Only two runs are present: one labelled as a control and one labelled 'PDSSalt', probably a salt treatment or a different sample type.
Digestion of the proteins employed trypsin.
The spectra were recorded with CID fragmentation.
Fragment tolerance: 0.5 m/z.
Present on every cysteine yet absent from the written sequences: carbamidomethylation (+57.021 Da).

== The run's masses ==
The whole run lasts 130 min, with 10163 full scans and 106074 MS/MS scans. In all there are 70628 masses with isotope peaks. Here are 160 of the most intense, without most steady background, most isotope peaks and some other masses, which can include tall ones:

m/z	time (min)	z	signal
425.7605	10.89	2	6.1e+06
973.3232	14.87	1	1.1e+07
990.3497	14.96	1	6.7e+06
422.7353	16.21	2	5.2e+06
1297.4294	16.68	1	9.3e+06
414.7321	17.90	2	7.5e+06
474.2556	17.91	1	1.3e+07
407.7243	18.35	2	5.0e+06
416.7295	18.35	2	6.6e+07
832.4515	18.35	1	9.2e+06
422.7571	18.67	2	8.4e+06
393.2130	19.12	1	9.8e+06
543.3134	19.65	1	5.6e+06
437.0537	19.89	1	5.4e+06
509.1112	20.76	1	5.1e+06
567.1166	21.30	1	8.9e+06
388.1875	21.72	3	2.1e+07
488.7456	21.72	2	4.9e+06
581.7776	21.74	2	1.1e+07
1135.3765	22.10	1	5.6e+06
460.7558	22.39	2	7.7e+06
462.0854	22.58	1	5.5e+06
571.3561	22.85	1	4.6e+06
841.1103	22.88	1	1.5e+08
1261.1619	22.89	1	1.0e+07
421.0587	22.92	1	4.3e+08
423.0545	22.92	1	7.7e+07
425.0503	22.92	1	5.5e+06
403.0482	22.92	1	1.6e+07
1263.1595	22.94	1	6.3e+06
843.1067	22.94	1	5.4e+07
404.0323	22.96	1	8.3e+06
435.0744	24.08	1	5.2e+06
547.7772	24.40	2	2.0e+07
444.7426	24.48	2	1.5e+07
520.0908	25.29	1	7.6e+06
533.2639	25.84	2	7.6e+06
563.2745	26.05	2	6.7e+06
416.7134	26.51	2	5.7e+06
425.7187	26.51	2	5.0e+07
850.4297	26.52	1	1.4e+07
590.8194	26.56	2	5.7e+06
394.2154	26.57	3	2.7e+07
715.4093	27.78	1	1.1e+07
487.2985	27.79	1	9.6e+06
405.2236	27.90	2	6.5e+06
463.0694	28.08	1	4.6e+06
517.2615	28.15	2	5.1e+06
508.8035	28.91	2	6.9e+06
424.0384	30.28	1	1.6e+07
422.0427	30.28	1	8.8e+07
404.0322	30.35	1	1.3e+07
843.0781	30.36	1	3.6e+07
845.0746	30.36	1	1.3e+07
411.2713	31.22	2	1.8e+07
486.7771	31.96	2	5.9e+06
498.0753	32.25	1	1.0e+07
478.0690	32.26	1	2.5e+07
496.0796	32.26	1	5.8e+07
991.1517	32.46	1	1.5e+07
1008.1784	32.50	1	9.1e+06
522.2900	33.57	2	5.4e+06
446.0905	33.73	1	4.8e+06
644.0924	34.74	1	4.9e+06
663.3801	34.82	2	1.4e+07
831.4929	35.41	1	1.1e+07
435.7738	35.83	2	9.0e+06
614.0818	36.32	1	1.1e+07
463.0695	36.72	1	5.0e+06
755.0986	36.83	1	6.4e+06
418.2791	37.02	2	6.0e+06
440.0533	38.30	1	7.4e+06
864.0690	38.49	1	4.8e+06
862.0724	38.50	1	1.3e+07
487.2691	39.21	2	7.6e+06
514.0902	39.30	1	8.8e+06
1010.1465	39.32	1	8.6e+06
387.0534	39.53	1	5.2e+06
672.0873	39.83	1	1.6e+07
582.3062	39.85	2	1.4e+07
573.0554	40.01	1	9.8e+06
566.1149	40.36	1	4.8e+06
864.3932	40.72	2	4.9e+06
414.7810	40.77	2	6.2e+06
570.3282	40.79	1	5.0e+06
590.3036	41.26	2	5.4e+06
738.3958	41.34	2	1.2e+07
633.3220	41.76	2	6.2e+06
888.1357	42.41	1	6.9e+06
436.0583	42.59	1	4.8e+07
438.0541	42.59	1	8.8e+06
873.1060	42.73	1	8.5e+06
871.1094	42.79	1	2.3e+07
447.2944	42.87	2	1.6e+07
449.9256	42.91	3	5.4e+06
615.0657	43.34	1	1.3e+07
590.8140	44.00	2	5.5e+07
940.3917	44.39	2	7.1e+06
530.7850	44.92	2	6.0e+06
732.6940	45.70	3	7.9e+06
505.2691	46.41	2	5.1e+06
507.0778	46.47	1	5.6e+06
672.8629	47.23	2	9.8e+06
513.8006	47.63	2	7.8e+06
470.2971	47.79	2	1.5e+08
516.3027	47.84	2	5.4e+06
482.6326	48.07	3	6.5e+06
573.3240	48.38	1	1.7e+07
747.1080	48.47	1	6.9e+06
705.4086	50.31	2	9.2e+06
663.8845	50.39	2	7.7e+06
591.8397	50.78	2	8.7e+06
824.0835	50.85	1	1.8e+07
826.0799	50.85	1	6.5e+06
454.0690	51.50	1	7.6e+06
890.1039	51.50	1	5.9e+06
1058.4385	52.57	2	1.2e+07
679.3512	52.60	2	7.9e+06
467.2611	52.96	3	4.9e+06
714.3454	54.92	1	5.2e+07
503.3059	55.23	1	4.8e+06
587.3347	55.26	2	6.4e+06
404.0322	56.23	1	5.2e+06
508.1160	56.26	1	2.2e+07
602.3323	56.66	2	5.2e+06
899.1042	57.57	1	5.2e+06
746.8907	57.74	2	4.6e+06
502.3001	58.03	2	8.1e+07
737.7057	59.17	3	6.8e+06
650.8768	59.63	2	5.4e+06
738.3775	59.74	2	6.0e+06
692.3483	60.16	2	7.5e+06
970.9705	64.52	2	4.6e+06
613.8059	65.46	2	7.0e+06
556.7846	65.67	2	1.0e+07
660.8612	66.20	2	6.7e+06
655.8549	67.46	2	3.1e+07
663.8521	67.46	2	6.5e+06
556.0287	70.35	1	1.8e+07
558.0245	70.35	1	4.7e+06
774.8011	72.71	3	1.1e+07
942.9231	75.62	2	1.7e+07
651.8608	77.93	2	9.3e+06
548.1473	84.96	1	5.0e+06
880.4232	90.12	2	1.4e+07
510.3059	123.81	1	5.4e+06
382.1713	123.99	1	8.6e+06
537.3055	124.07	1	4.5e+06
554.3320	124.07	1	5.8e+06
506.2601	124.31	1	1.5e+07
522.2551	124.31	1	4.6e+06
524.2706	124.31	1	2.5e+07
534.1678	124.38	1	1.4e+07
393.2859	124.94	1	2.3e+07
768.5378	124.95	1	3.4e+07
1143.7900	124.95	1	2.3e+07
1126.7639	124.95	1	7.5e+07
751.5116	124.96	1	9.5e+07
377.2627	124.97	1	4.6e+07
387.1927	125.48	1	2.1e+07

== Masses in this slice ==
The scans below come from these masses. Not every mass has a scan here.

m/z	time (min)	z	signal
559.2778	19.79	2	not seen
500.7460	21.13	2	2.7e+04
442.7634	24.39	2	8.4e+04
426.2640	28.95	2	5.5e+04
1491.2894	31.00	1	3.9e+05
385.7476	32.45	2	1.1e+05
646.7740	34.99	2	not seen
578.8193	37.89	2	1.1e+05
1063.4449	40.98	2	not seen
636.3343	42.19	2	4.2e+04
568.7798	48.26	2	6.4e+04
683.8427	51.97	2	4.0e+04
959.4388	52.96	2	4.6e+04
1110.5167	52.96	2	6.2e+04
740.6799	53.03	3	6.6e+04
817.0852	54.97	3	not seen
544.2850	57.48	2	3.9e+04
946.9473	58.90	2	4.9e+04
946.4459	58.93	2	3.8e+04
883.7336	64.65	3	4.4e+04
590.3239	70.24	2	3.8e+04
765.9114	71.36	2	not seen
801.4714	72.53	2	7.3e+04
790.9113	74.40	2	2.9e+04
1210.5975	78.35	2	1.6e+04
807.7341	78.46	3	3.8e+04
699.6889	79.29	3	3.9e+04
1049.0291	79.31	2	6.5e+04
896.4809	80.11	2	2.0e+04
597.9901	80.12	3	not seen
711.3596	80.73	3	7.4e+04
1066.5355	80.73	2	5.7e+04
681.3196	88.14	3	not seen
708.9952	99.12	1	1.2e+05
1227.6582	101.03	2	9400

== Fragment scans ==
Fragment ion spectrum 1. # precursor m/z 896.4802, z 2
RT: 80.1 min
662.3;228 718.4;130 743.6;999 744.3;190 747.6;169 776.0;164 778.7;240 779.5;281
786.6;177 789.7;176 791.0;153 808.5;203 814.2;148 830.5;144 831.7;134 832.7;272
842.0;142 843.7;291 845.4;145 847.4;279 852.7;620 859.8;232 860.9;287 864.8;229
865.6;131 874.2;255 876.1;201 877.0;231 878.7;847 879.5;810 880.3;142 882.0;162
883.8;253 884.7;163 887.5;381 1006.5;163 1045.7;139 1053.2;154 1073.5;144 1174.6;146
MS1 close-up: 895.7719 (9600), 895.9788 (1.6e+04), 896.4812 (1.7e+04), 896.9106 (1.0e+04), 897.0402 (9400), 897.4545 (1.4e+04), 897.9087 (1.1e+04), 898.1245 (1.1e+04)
Possible sequences:
1. SFAPDVTAQIVSVISEK at M+1: near certain
Peak labels: 662.3 -> y6 | 1073.5 -> y10 | 1174.6 -> y11 | 743.6 -> y14(2+) | 852.7 -> y16(2+) | 718.4 -> b7

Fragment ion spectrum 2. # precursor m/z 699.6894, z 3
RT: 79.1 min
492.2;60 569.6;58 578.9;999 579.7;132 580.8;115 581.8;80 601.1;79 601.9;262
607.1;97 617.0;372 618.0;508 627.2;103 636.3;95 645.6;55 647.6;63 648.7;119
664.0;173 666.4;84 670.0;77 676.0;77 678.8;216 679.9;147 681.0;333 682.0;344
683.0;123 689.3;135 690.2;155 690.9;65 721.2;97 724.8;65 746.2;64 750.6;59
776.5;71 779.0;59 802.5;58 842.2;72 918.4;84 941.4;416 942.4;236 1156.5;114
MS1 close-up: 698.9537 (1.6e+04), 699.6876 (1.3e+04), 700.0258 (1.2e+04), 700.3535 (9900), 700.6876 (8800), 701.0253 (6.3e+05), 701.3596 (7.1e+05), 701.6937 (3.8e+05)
Possible sequences:
1. ILEGADQDVPPELLDMVSR: toss-up
Peak labels: 492.2 -> y4 | 607.1 -> y5 | 1156.5 -> y10 | 578.9 -> y10(2+) | 842.2 -> b8 | 941.4 -> b9 | 689.3 -> b13(2+) | 918.4 -> b17(2+) | 942.4 -> b9 iso1

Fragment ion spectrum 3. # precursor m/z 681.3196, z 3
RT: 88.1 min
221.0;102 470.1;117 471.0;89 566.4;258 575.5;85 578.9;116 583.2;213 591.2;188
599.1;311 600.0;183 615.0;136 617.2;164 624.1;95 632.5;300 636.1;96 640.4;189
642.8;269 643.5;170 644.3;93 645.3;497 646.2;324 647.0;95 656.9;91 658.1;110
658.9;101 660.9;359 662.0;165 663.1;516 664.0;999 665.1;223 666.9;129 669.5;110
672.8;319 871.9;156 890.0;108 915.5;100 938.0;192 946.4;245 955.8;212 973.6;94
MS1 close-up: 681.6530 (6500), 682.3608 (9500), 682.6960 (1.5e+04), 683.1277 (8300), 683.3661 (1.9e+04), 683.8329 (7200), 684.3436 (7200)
Possible sequences:
1. TYPEEMIQTGISTIDVMN: toss-up
Peak labels: 591.2 -> y5 | 632.5 -> b11(2+) | 890.0 -> b16(2+) | 955.8 -> b17(2+) | 666.9 -> b12-18(2+) | 946.4 -> b17-18(2+)

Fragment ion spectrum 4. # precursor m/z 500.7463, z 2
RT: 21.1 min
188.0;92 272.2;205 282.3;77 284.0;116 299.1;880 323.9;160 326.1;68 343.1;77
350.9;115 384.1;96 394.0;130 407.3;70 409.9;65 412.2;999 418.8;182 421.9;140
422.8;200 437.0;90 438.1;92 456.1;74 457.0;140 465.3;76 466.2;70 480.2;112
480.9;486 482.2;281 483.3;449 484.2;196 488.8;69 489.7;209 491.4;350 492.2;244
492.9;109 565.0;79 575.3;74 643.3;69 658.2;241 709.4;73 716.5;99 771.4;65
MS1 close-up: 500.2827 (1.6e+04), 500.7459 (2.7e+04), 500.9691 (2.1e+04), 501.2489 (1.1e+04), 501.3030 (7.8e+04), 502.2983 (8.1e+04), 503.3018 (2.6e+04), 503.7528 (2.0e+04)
Possible sequences:
1. ASAQYHPIN: very likely
Peak labels: 343.1 -> y3 | 480.2 -> y4 | 643.3 -> y5 | 771.4 -> y6 | 421.9 -> y7(2+) | 465.3 -> y8(2+) | 658.2 -> b6 | 326.1 -> y3-17 | 491.4 -> parent-18(2+)

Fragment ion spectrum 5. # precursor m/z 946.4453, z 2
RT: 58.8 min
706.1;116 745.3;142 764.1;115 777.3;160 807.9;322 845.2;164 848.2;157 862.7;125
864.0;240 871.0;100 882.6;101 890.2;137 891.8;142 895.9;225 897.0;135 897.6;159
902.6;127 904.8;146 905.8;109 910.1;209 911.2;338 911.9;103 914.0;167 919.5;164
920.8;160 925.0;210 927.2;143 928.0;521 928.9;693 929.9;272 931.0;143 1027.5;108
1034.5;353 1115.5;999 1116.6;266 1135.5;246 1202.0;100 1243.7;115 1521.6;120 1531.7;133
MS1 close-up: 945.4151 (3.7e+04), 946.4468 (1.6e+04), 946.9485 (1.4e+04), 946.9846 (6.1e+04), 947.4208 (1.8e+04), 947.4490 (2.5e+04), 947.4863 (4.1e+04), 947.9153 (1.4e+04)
Possible sequences:
1. SPGEFMQPASDAVTEVAR: very likely
Peak labels: 745.3 -> y7 | 1115.5 -> y11 | 1243.7 -> y12 | 1521.6 -> y14 | 777.3 -> b7 | 1116.6 -> y11 iso1

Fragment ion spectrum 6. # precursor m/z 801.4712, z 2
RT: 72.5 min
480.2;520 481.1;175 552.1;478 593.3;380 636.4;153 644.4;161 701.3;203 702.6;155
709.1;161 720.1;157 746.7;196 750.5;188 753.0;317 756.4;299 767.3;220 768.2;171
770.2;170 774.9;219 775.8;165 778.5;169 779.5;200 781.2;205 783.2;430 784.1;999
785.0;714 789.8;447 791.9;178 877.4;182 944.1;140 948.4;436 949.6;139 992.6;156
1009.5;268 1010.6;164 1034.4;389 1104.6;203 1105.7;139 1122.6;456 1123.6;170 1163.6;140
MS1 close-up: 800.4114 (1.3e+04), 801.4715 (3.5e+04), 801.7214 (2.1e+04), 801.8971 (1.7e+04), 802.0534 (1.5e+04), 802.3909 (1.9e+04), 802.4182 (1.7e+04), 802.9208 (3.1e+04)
Possible sequences:
1. LLGGVTIAAGGVLPNIH: likely
Peak labels: 480.2 -> y4 | 593.3 -> y5 | 877.4 -> y9 | 948.4 -> y10 | 1009.5 -> b12 | 1122.6 -> b13 | 778.5 -> b9-18 | 1104.6 -> b13-18 | 481.1 -> y4 iso1 | 949.6 -> y10 iso1 | 1010.6 -> b12 iso1 | 1105.7 -> b13-18 iso1 | 1123.6 -> b13 iso1

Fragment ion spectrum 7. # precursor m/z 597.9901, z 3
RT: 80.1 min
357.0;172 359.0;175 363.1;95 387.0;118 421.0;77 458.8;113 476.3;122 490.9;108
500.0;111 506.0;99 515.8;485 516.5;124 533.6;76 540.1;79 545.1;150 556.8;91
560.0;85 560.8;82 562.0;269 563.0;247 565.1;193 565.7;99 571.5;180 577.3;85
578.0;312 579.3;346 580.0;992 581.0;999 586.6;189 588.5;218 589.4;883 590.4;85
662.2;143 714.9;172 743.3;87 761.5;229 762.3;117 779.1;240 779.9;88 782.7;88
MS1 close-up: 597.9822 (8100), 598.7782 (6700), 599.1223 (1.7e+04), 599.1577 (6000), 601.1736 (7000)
Possible sequences:
1. SFAPDVTAQIVSVISEK at M+1: very likely
Peak labels: 363.1 -> y3 | 476.3 -> y4 | 662.2 -> y6 | 761.5 -> y7 | 779.1 -> y15(2+) | 515.8 -> b10(2+) | 714.9 -> b14(2+) | 743.3 -> y14(2+) or y7-18 | 762.3 -> y7 iso1

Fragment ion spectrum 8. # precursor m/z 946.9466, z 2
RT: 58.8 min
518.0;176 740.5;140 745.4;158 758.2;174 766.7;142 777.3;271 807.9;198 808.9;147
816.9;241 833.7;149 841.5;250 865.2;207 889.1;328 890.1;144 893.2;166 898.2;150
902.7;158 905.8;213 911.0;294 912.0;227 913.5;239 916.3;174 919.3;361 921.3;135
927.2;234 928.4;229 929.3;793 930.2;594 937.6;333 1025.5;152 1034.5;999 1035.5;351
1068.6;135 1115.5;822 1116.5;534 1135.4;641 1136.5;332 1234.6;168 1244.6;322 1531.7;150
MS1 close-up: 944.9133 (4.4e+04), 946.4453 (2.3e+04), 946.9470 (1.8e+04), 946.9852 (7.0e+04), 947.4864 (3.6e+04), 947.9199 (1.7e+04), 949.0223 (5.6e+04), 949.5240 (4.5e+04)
Possible sequences:
1. SPGEFMQPASDAVTEVAR at M+1: long shot
Peak labels: 745.4 -> y7 | 1115.5 -> y11 | 518.0 -> b5 | 777.3 -> b7 | 816.9 -> y15-18(2+) | 927.2 -> b9-18 | 937.6 -> parent-18(2+) | 1116.5 -> y11 iso1

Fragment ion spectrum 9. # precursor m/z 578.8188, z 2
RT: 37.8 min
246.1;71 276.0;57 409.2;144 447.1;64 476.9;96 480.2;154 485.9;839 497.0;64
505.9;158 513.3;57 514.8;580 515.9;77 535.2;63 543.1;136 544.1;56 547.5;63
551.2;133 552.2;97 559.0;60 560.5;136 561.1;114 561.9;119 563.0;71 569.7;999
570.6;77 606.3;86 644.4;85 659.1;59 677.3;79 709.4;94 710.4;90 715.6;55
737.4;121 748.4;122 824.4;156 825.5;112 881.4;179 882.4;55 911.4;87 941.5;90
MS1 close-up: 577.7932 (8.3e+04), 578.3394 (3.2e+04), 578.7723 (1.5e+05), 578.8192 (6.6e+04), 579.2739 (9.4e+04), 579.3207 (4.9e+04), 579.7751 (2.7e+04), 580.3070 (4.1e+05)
Possible sequences:
1. ADPASATGVVIR: long shot
Peak labels: 543.1 -> y5 | 644.4 -> y6 | 485.9 -> y4 or y10(2+) | 569.7 -> parent-18(2+) | 544.1 -> y5 iso1

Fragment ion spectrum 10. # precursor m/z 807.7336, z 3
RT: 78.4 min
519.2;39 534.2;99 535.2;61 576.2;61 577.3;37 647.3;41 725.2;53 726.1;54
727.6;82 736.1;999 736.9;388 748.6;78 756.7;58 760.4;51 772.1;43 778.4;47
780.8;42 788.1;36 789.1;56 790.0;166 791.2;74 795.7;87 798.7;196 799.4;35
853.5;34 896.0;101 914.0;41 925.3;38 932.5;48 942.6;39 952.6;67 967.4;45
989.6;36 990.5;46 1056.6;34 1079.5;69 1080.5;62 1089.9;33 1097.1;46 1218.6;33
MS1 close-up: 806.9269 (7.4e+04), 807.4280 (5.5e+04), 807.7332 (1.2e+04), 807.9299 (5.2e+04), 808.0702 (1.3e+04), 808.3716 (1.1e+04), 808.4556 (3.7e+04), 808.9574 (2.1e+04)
Possible sequences:
1. ETTDTYTIAASPIFGYLGPSTSK at M+1: toss-up
Peak labels: 519.2 -> y5 | 1056.6 -> y10 | 748.6 -> y15(2+) | 925.3 -> b8 | 534.2 -> b10(2+)

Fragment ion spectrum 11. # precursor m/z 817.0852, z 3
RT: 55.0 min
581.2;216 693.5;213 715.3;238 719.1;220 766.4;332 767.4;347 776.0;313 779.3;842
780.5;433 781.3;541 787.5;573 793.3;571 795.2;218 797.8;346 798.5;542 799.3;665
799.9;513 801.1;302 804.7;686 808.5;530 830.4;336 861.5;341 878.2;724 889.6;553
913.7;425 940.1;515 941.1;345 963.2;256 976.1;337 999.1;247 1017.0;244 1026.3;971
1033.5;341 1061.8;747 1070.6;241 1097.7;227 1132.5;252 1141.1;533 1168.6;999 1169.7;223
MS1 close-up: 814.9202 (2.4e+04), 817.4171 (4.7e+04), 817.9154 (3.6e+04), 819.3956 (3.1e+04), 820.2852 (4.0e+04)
Possible sequences:
1. APSAATATGFYTVHVQEQTELVK at M+1: toss-up
Peak labels: 787.5 -> y13(2+) | 889.6 -> y15(2+) | 940.1 -> y16(2+) | 1026.3 -> y18(2+) | 1061.8 -> y19(2+) | 1017.0 -> y18-18(2+)

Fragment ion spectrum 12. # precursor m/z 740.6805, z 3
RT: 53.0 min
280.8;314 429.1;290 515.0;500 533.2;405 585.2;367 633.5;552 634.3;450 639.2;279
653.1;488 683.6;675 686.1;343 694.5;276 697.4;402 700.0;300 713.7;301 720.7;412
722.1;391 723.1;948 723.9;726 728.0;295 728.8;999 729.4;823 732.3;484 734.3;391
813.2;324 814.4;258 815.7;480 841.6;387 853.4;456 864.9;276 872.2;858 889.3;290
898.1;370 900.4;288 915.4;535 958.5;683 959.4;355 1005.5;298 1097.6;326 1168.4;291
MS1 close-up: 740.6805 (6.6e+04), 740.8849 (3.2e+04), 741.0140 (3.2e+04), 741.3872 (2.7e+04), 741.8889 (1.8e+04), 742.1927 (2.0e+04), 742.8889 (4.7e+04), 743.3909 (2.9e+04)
Possible sequences:
1. (ac)-SSSSSDPSLATEAPQAAVTSER: very likely
Peak labels: 958.5 -> y9 | 872.2 -> y17(2+) | 815.7 -> b17(2+) | 864.9 -> b18(2+) | 915.4 -> y18(2+) or b19(2+) | 959.4 -> y9 iso1

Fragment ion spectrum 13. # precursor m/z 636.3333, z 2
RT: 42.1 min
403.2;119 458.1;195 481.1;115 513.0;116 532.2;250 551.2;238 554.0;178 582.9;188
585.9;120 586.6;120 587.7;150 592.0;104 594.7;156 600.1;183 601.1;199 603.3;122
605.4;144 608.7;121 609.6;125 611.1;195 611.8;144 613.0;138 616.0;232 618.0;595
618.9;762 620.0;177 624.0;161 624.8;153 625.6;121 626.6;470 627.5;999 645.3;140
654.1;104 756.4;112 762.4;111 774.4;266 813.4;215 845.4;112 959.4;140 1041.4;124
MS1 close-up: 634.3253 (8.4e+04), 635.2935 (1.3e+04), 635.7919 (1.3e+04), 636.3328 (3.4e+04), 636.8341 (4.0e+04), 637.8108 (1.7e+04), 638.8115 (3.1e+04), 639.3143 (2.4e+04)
Possible sequences:
1. AVAANAEIEDLR: near certain
Peak labels: 403.2 -> y3 | 532.2 -> y4 | 645.3 -> y5 | 774.4 -> y6 | 845.4 -> y7 | 959.4 -> y8 | 551.2 -> y10(2+) | 481.1 -> b6-17 | 627.5 -> parent-18(2+)

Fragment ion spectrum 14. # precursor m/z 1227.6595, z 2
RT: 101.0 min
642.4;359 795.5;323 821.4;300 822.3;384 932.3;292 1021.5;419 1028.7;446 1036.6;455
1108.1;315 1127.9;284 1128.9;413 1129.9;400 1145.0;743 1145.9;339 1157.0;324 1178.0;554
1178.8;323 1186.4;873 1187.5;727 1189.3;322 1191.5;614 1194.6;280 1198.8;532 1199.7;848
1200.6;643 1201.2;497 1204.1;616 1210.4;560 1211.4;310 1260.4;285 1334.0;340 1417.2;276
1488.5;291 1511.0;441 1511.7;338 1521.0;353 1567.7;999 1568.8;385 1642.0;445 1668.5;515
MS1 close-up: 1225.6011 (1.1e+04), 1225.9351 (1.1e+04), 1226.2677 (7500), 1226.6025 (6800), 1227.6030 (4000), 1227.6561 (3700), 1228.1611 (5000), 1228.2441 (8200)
Possible sequences:
1. ATSDLLLVQSDLYTLVDGYVIR: toss-up
Peak labels: 1198.8 -> y10 | 1642.0 -> y14 | 1028.7 -> b10 | 1521.0 -> b14 | 795.5 -> b8-18 | 821.4 -> y7 or y14(2+)

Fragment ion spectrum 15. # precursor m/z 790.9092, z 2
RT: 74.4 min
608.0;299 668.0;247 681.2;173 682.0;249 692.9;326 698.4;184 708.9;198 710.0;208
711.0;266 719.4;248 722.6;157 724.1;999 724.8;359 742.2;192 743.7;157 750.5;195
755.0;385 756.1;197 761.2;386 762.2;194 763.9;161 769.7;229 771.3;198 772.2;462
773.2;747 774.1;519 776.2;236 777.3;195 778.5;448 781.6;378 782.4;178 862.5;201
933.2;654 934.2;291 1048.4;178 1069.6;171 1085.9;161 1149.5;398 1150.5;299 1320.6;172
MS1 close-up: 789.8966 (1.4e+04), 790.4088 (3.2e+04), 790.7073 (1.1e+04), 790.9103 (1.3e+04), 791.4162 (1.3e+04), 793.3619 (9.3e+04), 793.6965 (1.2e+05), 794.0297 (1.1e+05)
Possible sequences:
1. LFGITDSQIDIAMR at M+1: toss-up
Peak labels: 933.2 -> y8 | 1048.4 -> y9 | 1149.5 -> y10 | 862.5 -> b8 | 781.6 -> parent-18(2+) | 934.2 -> y8 iso1 | 1150.5 -> y10 iso1

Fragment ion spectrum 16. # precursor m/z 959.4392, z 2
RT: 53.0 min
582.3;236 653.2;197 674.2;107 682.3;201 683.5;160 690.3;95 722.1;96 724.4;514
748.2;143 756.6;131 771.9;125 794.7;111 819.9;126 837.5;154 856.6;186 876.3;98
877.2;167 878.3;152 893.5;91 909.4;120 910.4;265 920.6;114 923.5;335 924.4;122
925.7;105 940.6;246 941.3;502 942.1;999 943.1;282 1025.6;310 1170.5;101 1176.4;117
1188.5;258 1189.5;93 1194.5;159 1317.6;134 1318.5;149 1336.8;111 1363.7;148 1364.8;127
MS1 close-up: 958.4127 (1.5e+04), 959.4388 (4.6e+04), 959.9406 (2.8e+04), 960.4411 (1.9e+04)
Possible sequences:
1. LNDEEEYSTIAAYGQSK: very likely
Peak labels: 582.3 -> y5 | 653.2 -> y6 | 724.4 -> y7 | 837.5 -> y8 | 1025.6 -> y10 | 1188.5 -> y11 | 1317.6 -> y12 | 1194.5 -> b10 | 876.3 -> b7-17 | 1176.4 -> b10-18 | 1318.5 -> b12-18 | 1189.5 -> y11 iso1

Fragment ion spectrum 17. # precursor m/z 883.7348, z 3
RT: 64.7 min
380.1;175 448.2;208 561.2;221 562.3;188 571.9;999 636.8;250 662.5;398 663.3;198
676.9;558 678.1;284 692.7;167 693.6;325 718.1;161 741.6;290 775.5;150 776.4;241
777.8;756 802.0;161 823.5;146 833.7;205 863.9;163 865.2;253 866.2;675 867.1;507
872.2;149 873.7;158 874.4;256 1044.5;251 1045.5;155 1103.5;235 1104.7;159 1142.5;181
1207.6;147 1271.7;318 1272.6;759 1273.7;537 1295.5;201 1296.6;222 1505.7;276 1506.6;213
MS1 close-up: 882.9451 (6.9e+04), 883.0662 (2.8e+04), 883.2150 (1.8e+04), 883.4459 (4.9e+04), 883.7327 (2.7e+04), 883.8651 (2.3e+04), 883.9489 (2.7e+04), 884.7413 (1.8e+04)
Possible sequences: no reliable match

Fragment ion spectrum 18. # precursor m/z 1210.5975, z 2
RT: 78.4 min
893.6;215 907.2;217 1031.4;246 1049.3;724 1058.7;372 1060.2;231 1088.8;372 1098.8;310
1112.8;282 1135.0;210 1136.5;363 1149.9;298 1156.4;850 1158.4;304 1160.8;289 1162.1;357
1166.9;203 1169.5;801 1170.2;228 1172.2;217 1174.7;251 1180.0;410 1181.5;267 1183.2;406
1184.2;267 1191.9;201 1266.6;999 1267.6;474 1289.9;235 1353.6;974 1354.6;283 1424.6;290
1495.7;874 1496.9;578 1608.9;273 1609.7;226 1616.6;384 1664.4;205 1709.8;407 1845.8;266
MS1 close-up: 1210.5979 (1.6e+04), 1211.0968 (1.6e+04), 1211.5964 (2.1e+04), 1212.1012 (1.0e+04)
Possible sequences:
1. ETTDTYTIAASPIFGYLGPSTSK: very likely
Peak labels: 1169.5 -> y11 | 1266.6 -> y12 | 1353.6 -> y13 | 1424.6 -> y14 | 1495.7 -> y15 | 1608.9 -> y16 | 1709.8 -> y17 | 907.2 -> b8-18 | 1049.3 -> b10-18 | 1136.5 -> b11-18 | 1267.6 -> y12 iso1 | 1354.6 -> y13 iso1 | 1496.9 -> y15 iso1 | 1609.7 -> y16 iso1

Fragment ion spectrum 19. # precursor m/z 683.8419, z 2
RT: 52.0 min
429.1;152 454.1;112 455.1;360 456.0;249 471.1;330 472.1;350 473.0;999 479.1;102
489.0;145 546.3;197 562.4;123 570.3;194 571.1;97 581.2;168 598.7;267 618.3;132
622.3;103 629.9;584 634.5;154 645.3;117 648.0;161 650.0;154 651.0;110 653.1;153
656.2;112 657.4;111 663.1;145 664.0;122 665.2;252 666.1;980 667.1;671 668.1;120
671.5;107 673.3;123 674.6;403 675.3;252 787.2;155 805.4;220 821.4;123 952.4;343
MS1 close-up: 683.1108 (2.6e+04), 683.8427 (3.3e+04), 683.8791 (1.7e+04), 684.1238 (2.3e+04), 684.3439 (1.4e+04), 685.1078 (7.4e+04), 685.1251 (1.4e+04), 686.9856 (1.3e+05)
Possible sequences:
1. LSDVFCVGQSVR: very likely
Peak labels: 546.3 -> y5 | 645.3 -> y6 | 805.4 -> y7 | 952.4 -> y8 | 562.4 -> b5 | 821.4 -> b7 | 674.6 -> parent-18(2+)

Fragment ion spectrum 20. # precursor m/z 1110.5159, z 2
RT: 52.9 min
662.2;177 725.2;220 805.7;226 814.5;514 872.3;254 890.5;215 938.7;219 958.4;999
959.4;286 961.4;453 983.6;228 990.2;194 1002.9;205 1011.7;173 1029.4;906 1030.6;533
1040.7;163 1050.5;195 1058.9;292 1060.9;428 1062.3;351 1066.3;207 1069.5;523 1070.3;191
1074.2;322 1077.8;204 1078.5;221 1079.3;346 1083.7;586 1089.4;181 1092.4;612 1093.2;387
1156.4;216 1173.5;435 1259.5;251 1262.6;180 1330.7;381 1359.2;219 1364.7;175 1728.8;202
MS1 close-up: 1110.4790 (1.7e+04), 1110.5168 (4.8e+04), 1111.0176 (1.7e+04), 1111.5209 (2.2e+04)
Possible sequences:
1. (ac)-SSSSSDPSLATEAPQAAVTSER: near certain
Peak labels: 662.2 -> y6 | 958.4 -> y9 | 1029.4 -> y10 | 1259.5 -> y12 | 1330.7 -> y13 | 814.5 -> y16(2+) | 1002.9 -> y20(2+) | 961.4 -> b10 | 1062.3 -> b11 | 1262.6 -> b13 | 1728.8 -> b18 | 872.3 -> b9-18 | 959.4 -> y9 iso1 | 1030.6 -> y10 iso1

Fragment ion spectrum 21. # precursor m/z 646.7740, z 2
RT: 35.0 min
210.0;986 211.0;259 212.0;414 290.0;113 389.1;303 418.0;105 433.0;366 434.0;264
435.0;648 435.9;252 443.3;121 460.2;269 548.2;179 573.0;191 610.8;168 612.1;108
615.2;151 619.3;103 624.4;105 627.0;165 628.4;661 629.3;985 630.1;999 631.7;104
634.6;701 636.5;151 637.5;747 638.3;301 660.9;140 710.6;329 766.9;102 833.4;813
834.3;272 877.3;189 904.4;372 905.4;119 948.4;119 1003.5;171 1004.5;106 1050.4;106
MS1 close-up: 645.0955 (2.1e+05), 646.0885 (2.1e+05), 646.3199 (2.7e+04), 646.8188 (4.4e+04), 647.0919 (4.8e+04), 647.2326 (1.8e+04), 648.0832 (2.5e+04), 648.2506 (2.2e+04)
Possible sequences:
1. CEVAPGCGEWK: very likely
Peak labels: 833.4 -> y7 | 904.4 -> y8 | 1003.5 -> y9 | 290.0 -> b2 | 389.1 -> b3 | 460.2 -> b4 | 637.5 -> parent-18(2+) | 834.3 -> y7 iso1 | 905.4 -> y8 iso1 | 1004.5 -> y9 iso1

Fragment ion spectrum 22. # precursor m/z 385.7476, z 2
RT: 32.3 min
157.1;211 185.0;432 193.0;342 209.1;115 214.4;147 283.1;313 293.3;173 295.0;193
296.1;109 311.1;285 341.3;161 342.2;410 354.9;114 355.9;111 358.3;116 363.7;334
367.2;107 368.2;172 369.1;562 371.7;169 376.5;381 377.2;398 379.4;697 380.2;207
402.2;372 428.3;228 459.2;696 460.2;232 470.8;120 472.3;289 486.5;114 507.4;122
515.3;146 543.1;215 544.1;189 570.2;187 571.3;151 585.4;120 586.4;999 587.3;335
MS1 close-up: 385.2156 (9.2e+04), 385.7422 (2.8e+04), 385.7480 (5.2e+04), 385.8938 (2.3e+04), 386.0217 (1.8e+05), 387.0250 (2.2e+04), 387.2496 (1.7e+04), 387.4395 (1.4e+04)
Possible sequences: unknown

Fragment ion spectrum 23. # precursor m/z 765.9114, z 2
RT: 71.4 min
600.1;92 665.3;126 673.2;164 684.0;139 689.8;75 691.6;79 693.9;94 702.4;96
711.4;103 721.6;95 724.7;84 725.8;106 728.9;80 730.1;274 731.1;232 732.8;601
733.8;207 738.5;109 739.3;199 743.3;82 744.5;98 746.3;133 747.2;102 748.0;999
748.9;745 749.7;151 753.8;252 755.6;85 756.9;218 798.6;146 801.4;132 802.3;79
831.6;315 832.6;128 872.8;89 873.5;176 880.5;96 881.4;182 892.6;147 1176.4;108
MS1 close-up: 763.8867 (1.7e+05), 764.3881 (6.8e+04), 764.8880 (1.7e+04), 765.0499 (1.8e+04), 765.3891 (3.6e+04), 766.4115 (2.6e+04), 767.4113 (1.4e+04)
Possible sequences:
1. LQLFDLGASGDGPLK: very likely
Peak labels: 673.2 -> y7 | 801.4 -> y9 | 1176.4 -> y12 | 730.1 -> b6 | 600.1 -> b5-17 | 702.4 -> a6 | 756.9 -> parent-18(2+) | 802.3 -> y9 iso1

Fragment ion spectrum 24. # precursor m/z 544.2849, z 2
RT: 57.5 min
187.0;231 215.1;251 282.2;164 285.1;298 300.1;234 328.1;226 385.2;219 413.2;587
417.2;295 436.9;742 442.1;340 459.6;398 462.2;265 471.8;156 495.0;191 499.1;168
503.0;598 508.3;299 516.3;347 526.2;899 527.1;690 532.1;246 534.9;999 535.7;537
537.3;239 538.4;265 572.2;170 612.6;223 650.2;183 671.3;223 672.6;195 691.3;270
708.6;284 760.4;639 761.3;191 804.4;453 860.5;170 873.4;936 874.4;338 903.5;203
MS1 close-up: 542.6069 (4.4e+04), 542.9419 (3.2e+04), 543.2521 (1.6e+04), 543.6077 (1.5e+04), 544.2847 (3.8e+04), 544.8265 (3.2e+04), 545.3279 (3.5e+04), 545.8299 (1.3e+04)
Possible sequences:
1. DVLDEVEIR: very likely
Peak labels: 417.2 -> y3 | 516.3 -> y4 | 760.4 -> y6 | 873.4 -> y7 | 215.1 -> b2 | 328.1 -> b3 | 572.2 -> b5 | 671.3 -> b6 | 187.0 -> a2 | 300.1 -> a3 | 761.3 -> y6 iso1 | 874.4 -> y7 iso1

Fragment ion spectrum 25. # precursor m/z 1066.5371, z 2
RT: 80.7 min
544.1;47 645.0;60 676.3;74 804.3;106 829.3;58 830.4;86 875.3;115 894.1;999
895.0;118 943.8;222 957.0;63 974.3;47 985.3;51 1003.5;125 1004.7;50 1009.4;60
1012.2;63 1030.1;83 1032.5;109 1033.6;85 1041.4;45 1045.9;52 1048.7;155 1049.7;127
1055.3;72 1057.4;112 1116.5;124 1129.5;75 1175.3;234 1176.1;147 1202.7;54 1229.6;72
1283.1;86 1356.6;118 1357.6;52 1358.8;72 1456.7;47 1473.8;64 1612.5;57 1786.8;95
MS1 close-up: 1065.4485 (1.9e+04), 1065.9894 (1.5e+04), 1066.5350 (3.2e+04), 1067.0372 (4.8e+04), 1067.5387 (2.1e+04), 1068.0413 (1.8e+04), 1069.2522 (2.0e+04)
Possible sequences:
1. VFVPTDDELLQAQSDLWR: near certain
Peak labels: 676.3 -> y5 | 804.3 -> y6 | 1003.5 -> y8 | 1116.5 -> y9 | 1358.8 -> y11 | 1473.8 -> y12 | 1786.8 -> y15 | 894.1 -> y15(2+) | 943.8 -> y16(2+) | 1129.5 -> b10 | 985.3 -> y8-18 | 875.3 -> y7 or a8 | 1057.4 -> parent-18(2+) | 1004.7 -> y8 iso1

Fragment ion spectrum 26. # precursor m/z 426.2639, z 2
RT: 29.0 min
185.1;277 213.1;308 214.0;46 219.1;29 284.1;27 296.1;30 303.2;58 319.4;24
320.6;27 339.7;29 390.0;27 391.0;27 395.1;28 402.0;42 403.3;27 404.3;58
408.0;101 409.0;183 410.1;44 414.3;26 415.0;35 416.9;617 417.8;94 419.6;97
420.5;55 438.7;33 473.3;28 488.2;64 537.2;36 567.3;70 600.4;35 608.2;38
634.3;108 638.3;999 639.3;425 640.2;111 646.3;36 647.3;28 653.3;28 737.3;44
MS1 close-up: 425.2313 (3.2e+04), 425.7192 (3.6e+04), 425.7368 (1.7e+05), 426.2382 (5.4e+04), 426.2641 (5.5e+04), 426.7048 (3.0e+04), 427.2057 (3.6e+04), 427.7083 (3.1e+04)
Possible sequences: no confident match

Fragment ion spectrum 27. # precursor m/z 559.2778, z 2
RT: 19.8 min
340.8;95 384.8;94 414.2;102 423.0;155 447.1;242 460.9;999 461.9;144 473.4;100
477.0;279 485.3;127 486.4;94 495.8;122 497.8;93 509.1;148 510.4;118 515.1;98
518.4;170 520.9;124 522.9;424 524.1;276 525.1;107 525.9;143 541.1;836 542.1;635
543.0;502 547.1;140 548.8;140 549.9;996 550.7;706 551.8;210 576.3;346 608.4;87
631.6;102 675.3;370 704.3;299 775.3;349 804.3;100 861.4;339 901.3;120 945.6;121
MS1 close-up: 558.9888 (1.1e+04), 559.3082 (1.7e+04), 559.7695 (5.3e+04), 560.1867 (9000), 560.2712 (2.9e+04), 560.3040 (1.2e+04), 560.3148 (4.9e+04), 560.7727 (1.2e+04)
Possible sequences:
1. ATGLAADEGAGGK: likely
Peak labels: 518.4 -> y6 | 704.3 -> y8 | 775.3 -> y9 | 945.6 -> y11 | 473.4 -> y11(2+) | 414.2 -> b5 | 485.3 -> b6 | 549.9 -> parent-18(2+)

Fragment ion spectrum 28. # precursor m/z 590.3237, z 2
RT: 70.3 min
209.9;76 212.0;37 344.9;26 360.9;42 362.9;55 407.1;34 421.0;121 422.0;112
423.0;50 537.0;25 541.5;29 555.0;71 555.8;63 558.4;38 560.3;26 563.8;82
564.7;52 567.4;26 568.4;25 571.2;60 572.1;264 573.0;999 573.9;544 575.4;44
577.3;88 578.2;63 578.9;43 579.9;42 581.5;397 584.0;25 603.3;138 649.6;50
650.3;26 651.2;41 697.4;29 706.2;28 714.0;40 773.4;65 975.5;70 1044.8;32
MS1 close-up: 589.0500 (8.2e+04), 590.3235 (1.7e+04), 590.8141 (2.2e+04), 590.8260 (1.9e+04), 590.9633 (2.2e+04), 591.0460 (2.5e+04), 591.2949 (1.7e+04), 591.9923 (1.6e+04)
Possible sequences:
1. GFSDGLPVFLK: very likely
Peak labels: 603.3 -> y5 | 975.5 -> y9 | 407.1 -> b4 | 577.3 -> b6 | 581.5 -> parent-18(2+)

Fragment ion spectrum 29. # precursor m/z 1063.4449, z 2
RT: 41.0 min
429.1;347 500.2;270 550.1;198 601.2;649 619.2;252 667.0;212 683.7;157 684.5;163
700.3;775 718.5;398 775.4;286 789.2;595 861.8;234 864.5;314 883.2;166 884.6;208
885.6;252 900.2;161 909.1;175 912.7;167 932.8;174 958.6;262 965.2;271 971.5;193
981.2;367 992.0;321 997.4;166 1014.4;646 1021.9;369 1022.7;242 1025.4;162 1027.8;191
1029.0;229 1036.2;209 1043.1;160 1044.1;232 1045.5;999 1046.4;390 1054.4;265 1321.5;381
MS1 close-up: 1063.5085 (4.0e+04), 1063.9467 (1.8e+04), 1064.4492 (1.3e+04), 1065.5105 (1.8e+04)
Possible sequences:
1. PYGEETQGSYGGGYGGGNYGR: toss-up
Peak labels: 900.2 -> y9 | 1014.4 -> y11 | 1321.5 -> y14 | 997.4 -> y11-17 | 429.1 -> b4-18 | 1054.4 -> parent-18(2+)

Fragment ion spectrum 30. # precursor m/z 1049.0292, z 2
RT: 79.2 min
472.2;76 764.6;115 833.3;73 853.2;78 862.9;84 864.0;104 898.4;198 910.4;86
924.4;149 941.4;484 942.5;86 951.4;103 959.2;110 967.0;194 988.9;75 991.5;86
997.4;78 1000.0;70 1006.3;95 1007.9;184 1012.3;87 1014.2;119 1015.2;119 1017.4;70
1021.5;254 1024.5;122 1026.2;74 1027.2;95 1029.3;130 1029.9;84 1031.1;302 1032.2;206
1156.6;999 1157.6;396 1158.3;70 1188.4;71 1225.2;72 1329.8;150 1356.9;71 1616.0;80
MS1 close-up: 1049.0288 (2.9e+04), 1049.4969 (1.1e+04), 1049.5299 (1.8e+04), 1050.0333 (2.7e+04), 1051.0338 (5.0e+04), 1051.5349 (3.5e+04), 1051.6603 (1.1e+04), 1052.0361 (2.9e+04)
Possible sequences:
1. ILEGADQDVPPELLDMVSR: toss-up
Peak labels: 833.3 -> y7 | 1156.6 -> y10 | 941.4 -> b9 | 924.4 -> b9-17 | 1021.5 -> b10-17 | 942.5 -> b9 iso1 | 1157.6 -> y10 iso1

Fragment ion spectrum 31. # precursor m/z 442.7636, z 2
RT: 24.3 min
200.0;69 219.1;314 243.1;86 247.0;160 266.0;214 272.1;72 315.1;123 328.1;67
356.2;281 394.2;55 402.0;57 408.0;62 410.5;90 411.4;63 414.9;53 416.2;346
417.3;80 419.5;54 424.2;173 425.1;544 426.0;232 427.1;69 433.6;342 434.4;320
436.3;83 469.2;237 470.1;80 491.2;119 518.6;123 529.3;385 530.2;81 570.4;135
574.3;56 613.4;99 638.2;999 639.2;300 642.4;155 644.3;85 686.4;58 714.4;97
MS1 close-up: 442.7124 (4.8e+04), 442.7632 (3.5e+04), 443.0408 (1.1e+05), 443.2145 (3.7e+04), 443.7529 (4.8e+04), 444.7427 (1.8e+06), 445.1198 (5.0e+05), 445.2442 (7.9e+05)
Possible sequences:
1. GGGALITPAK: very likely
Peak labels: 315.1 -> y3 | 416.2 -> y4 | 529.3 -> y5 | 642.4 -> y6 | 243.1 -> b4 | 356.2 -> b5 | 469.2 -> b6 | 570.4 -> b7 | 200.0 -> y2-18 | 328.1 -> a5 | 433.6 -> parent-18(2+) | 417.3 -> y4 iso1 | 470.1 -> b6 iso1 | 530.2 -> y5 iso1

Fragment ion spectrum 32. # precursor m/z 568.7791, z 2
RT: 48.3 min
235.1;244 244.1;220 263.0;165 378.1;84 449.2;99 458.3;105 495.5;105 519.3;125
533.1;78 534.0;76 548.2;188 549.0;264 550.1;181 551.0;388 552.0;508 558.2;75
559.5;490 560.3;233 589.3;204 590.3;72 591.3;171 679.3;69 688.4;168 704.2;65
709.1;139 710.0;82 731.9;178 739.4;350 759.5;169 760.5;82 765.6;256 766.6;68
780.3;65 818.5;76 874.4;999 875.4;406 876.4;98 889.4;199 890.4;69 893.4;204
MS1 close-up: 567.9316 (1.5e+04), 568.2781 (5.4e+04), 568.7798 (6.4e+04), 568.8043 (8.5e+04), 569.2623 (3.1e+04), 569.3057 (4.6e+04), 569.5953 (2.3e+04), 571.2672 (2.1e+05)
Possible sequences:
1. MDANLEMIAK at M+1: likely
Peak labels: 591.3 -> y5 | 704.2 -> y6 | 818.5 -> y7 | 889.4 -> y8 | 559.5 -> parent-18(2+)

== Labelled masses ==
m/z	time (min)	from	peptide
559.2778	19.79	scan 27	ATGLAADEGAGGK (uncertain)
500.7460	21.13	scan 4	ASAQYHPIN
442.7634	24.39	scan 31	GGGALITPAK
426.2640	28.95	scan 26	unknown
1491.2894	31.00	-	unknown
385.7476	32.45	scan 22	unknown
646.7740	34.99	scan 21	CEVAPGCGEWK
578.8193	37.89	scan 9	ADPASATGVVIR (only a guess)
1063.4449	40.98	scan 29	PYGEETQGSYGGGYGGGNYGR (uncertain)
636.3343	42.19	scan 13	AVAANAEIEDLR
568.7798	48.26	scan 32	MDANLEMIAK at M+1 (uncertain)
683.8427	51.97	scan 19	LSDVFCVGQSVR
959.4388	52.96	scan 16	LNDEEEYSTIAAYGQSK
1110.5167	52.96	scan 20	(ac)-SSSSSDPSLATEAPQAAVTSER
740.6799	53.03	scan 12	(ac)-SSSSSDPSLATEAPQAAVTSER
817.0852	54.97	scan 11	APSAATATGFYTVHVQEQTELVK at M+1 (uncertain)
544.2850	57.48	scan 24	DVLDEVEIR
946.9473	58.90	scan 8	SPGEFMQPASDAVTEVAR at M+1 (only a guess)
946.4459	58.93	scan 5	SPGEFMQPASDAVTEVAR
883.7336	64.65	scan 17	unknown
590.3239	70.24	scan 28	GFSDGLPVFLK
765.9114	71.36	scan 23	LQLFDLGASGDGPLK
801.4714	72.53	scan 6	LLGGVTIAAGGVLPNIH (uncertain)
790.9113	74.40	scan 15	LFGITDSQIDIAMR at M+1 (uncertain)
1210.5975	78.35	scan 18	ETTDTYTIAASPIFGYLGPSTSK
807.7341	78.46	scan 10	ETTDTYTIAASPIFGYLGPSTSK at M+1 (uncertain)
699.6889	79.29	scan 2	ILEGADQDVPPELLDMVSR (uncertain)
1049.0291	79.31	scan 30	ILEGADQDVPPELLDMVSR (uncertain)
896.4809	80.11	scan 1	SFAPDVTAQIVSVISEK at M+1
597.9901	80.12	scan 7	SFAPDVTAQIVSVISEK at M+1
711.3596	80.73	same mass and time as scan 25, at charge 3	VFVPTDDELLQAQSDLWR
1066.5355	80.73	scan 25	VFVPTDDELLQAQSDLWR
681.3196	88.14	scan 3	TYPEEMIQTGISTIDVMN (uncertain)
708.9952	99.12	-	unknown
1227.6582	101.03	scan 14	ATSDLLLVQSDLYTLVDGYVIR (uncertain)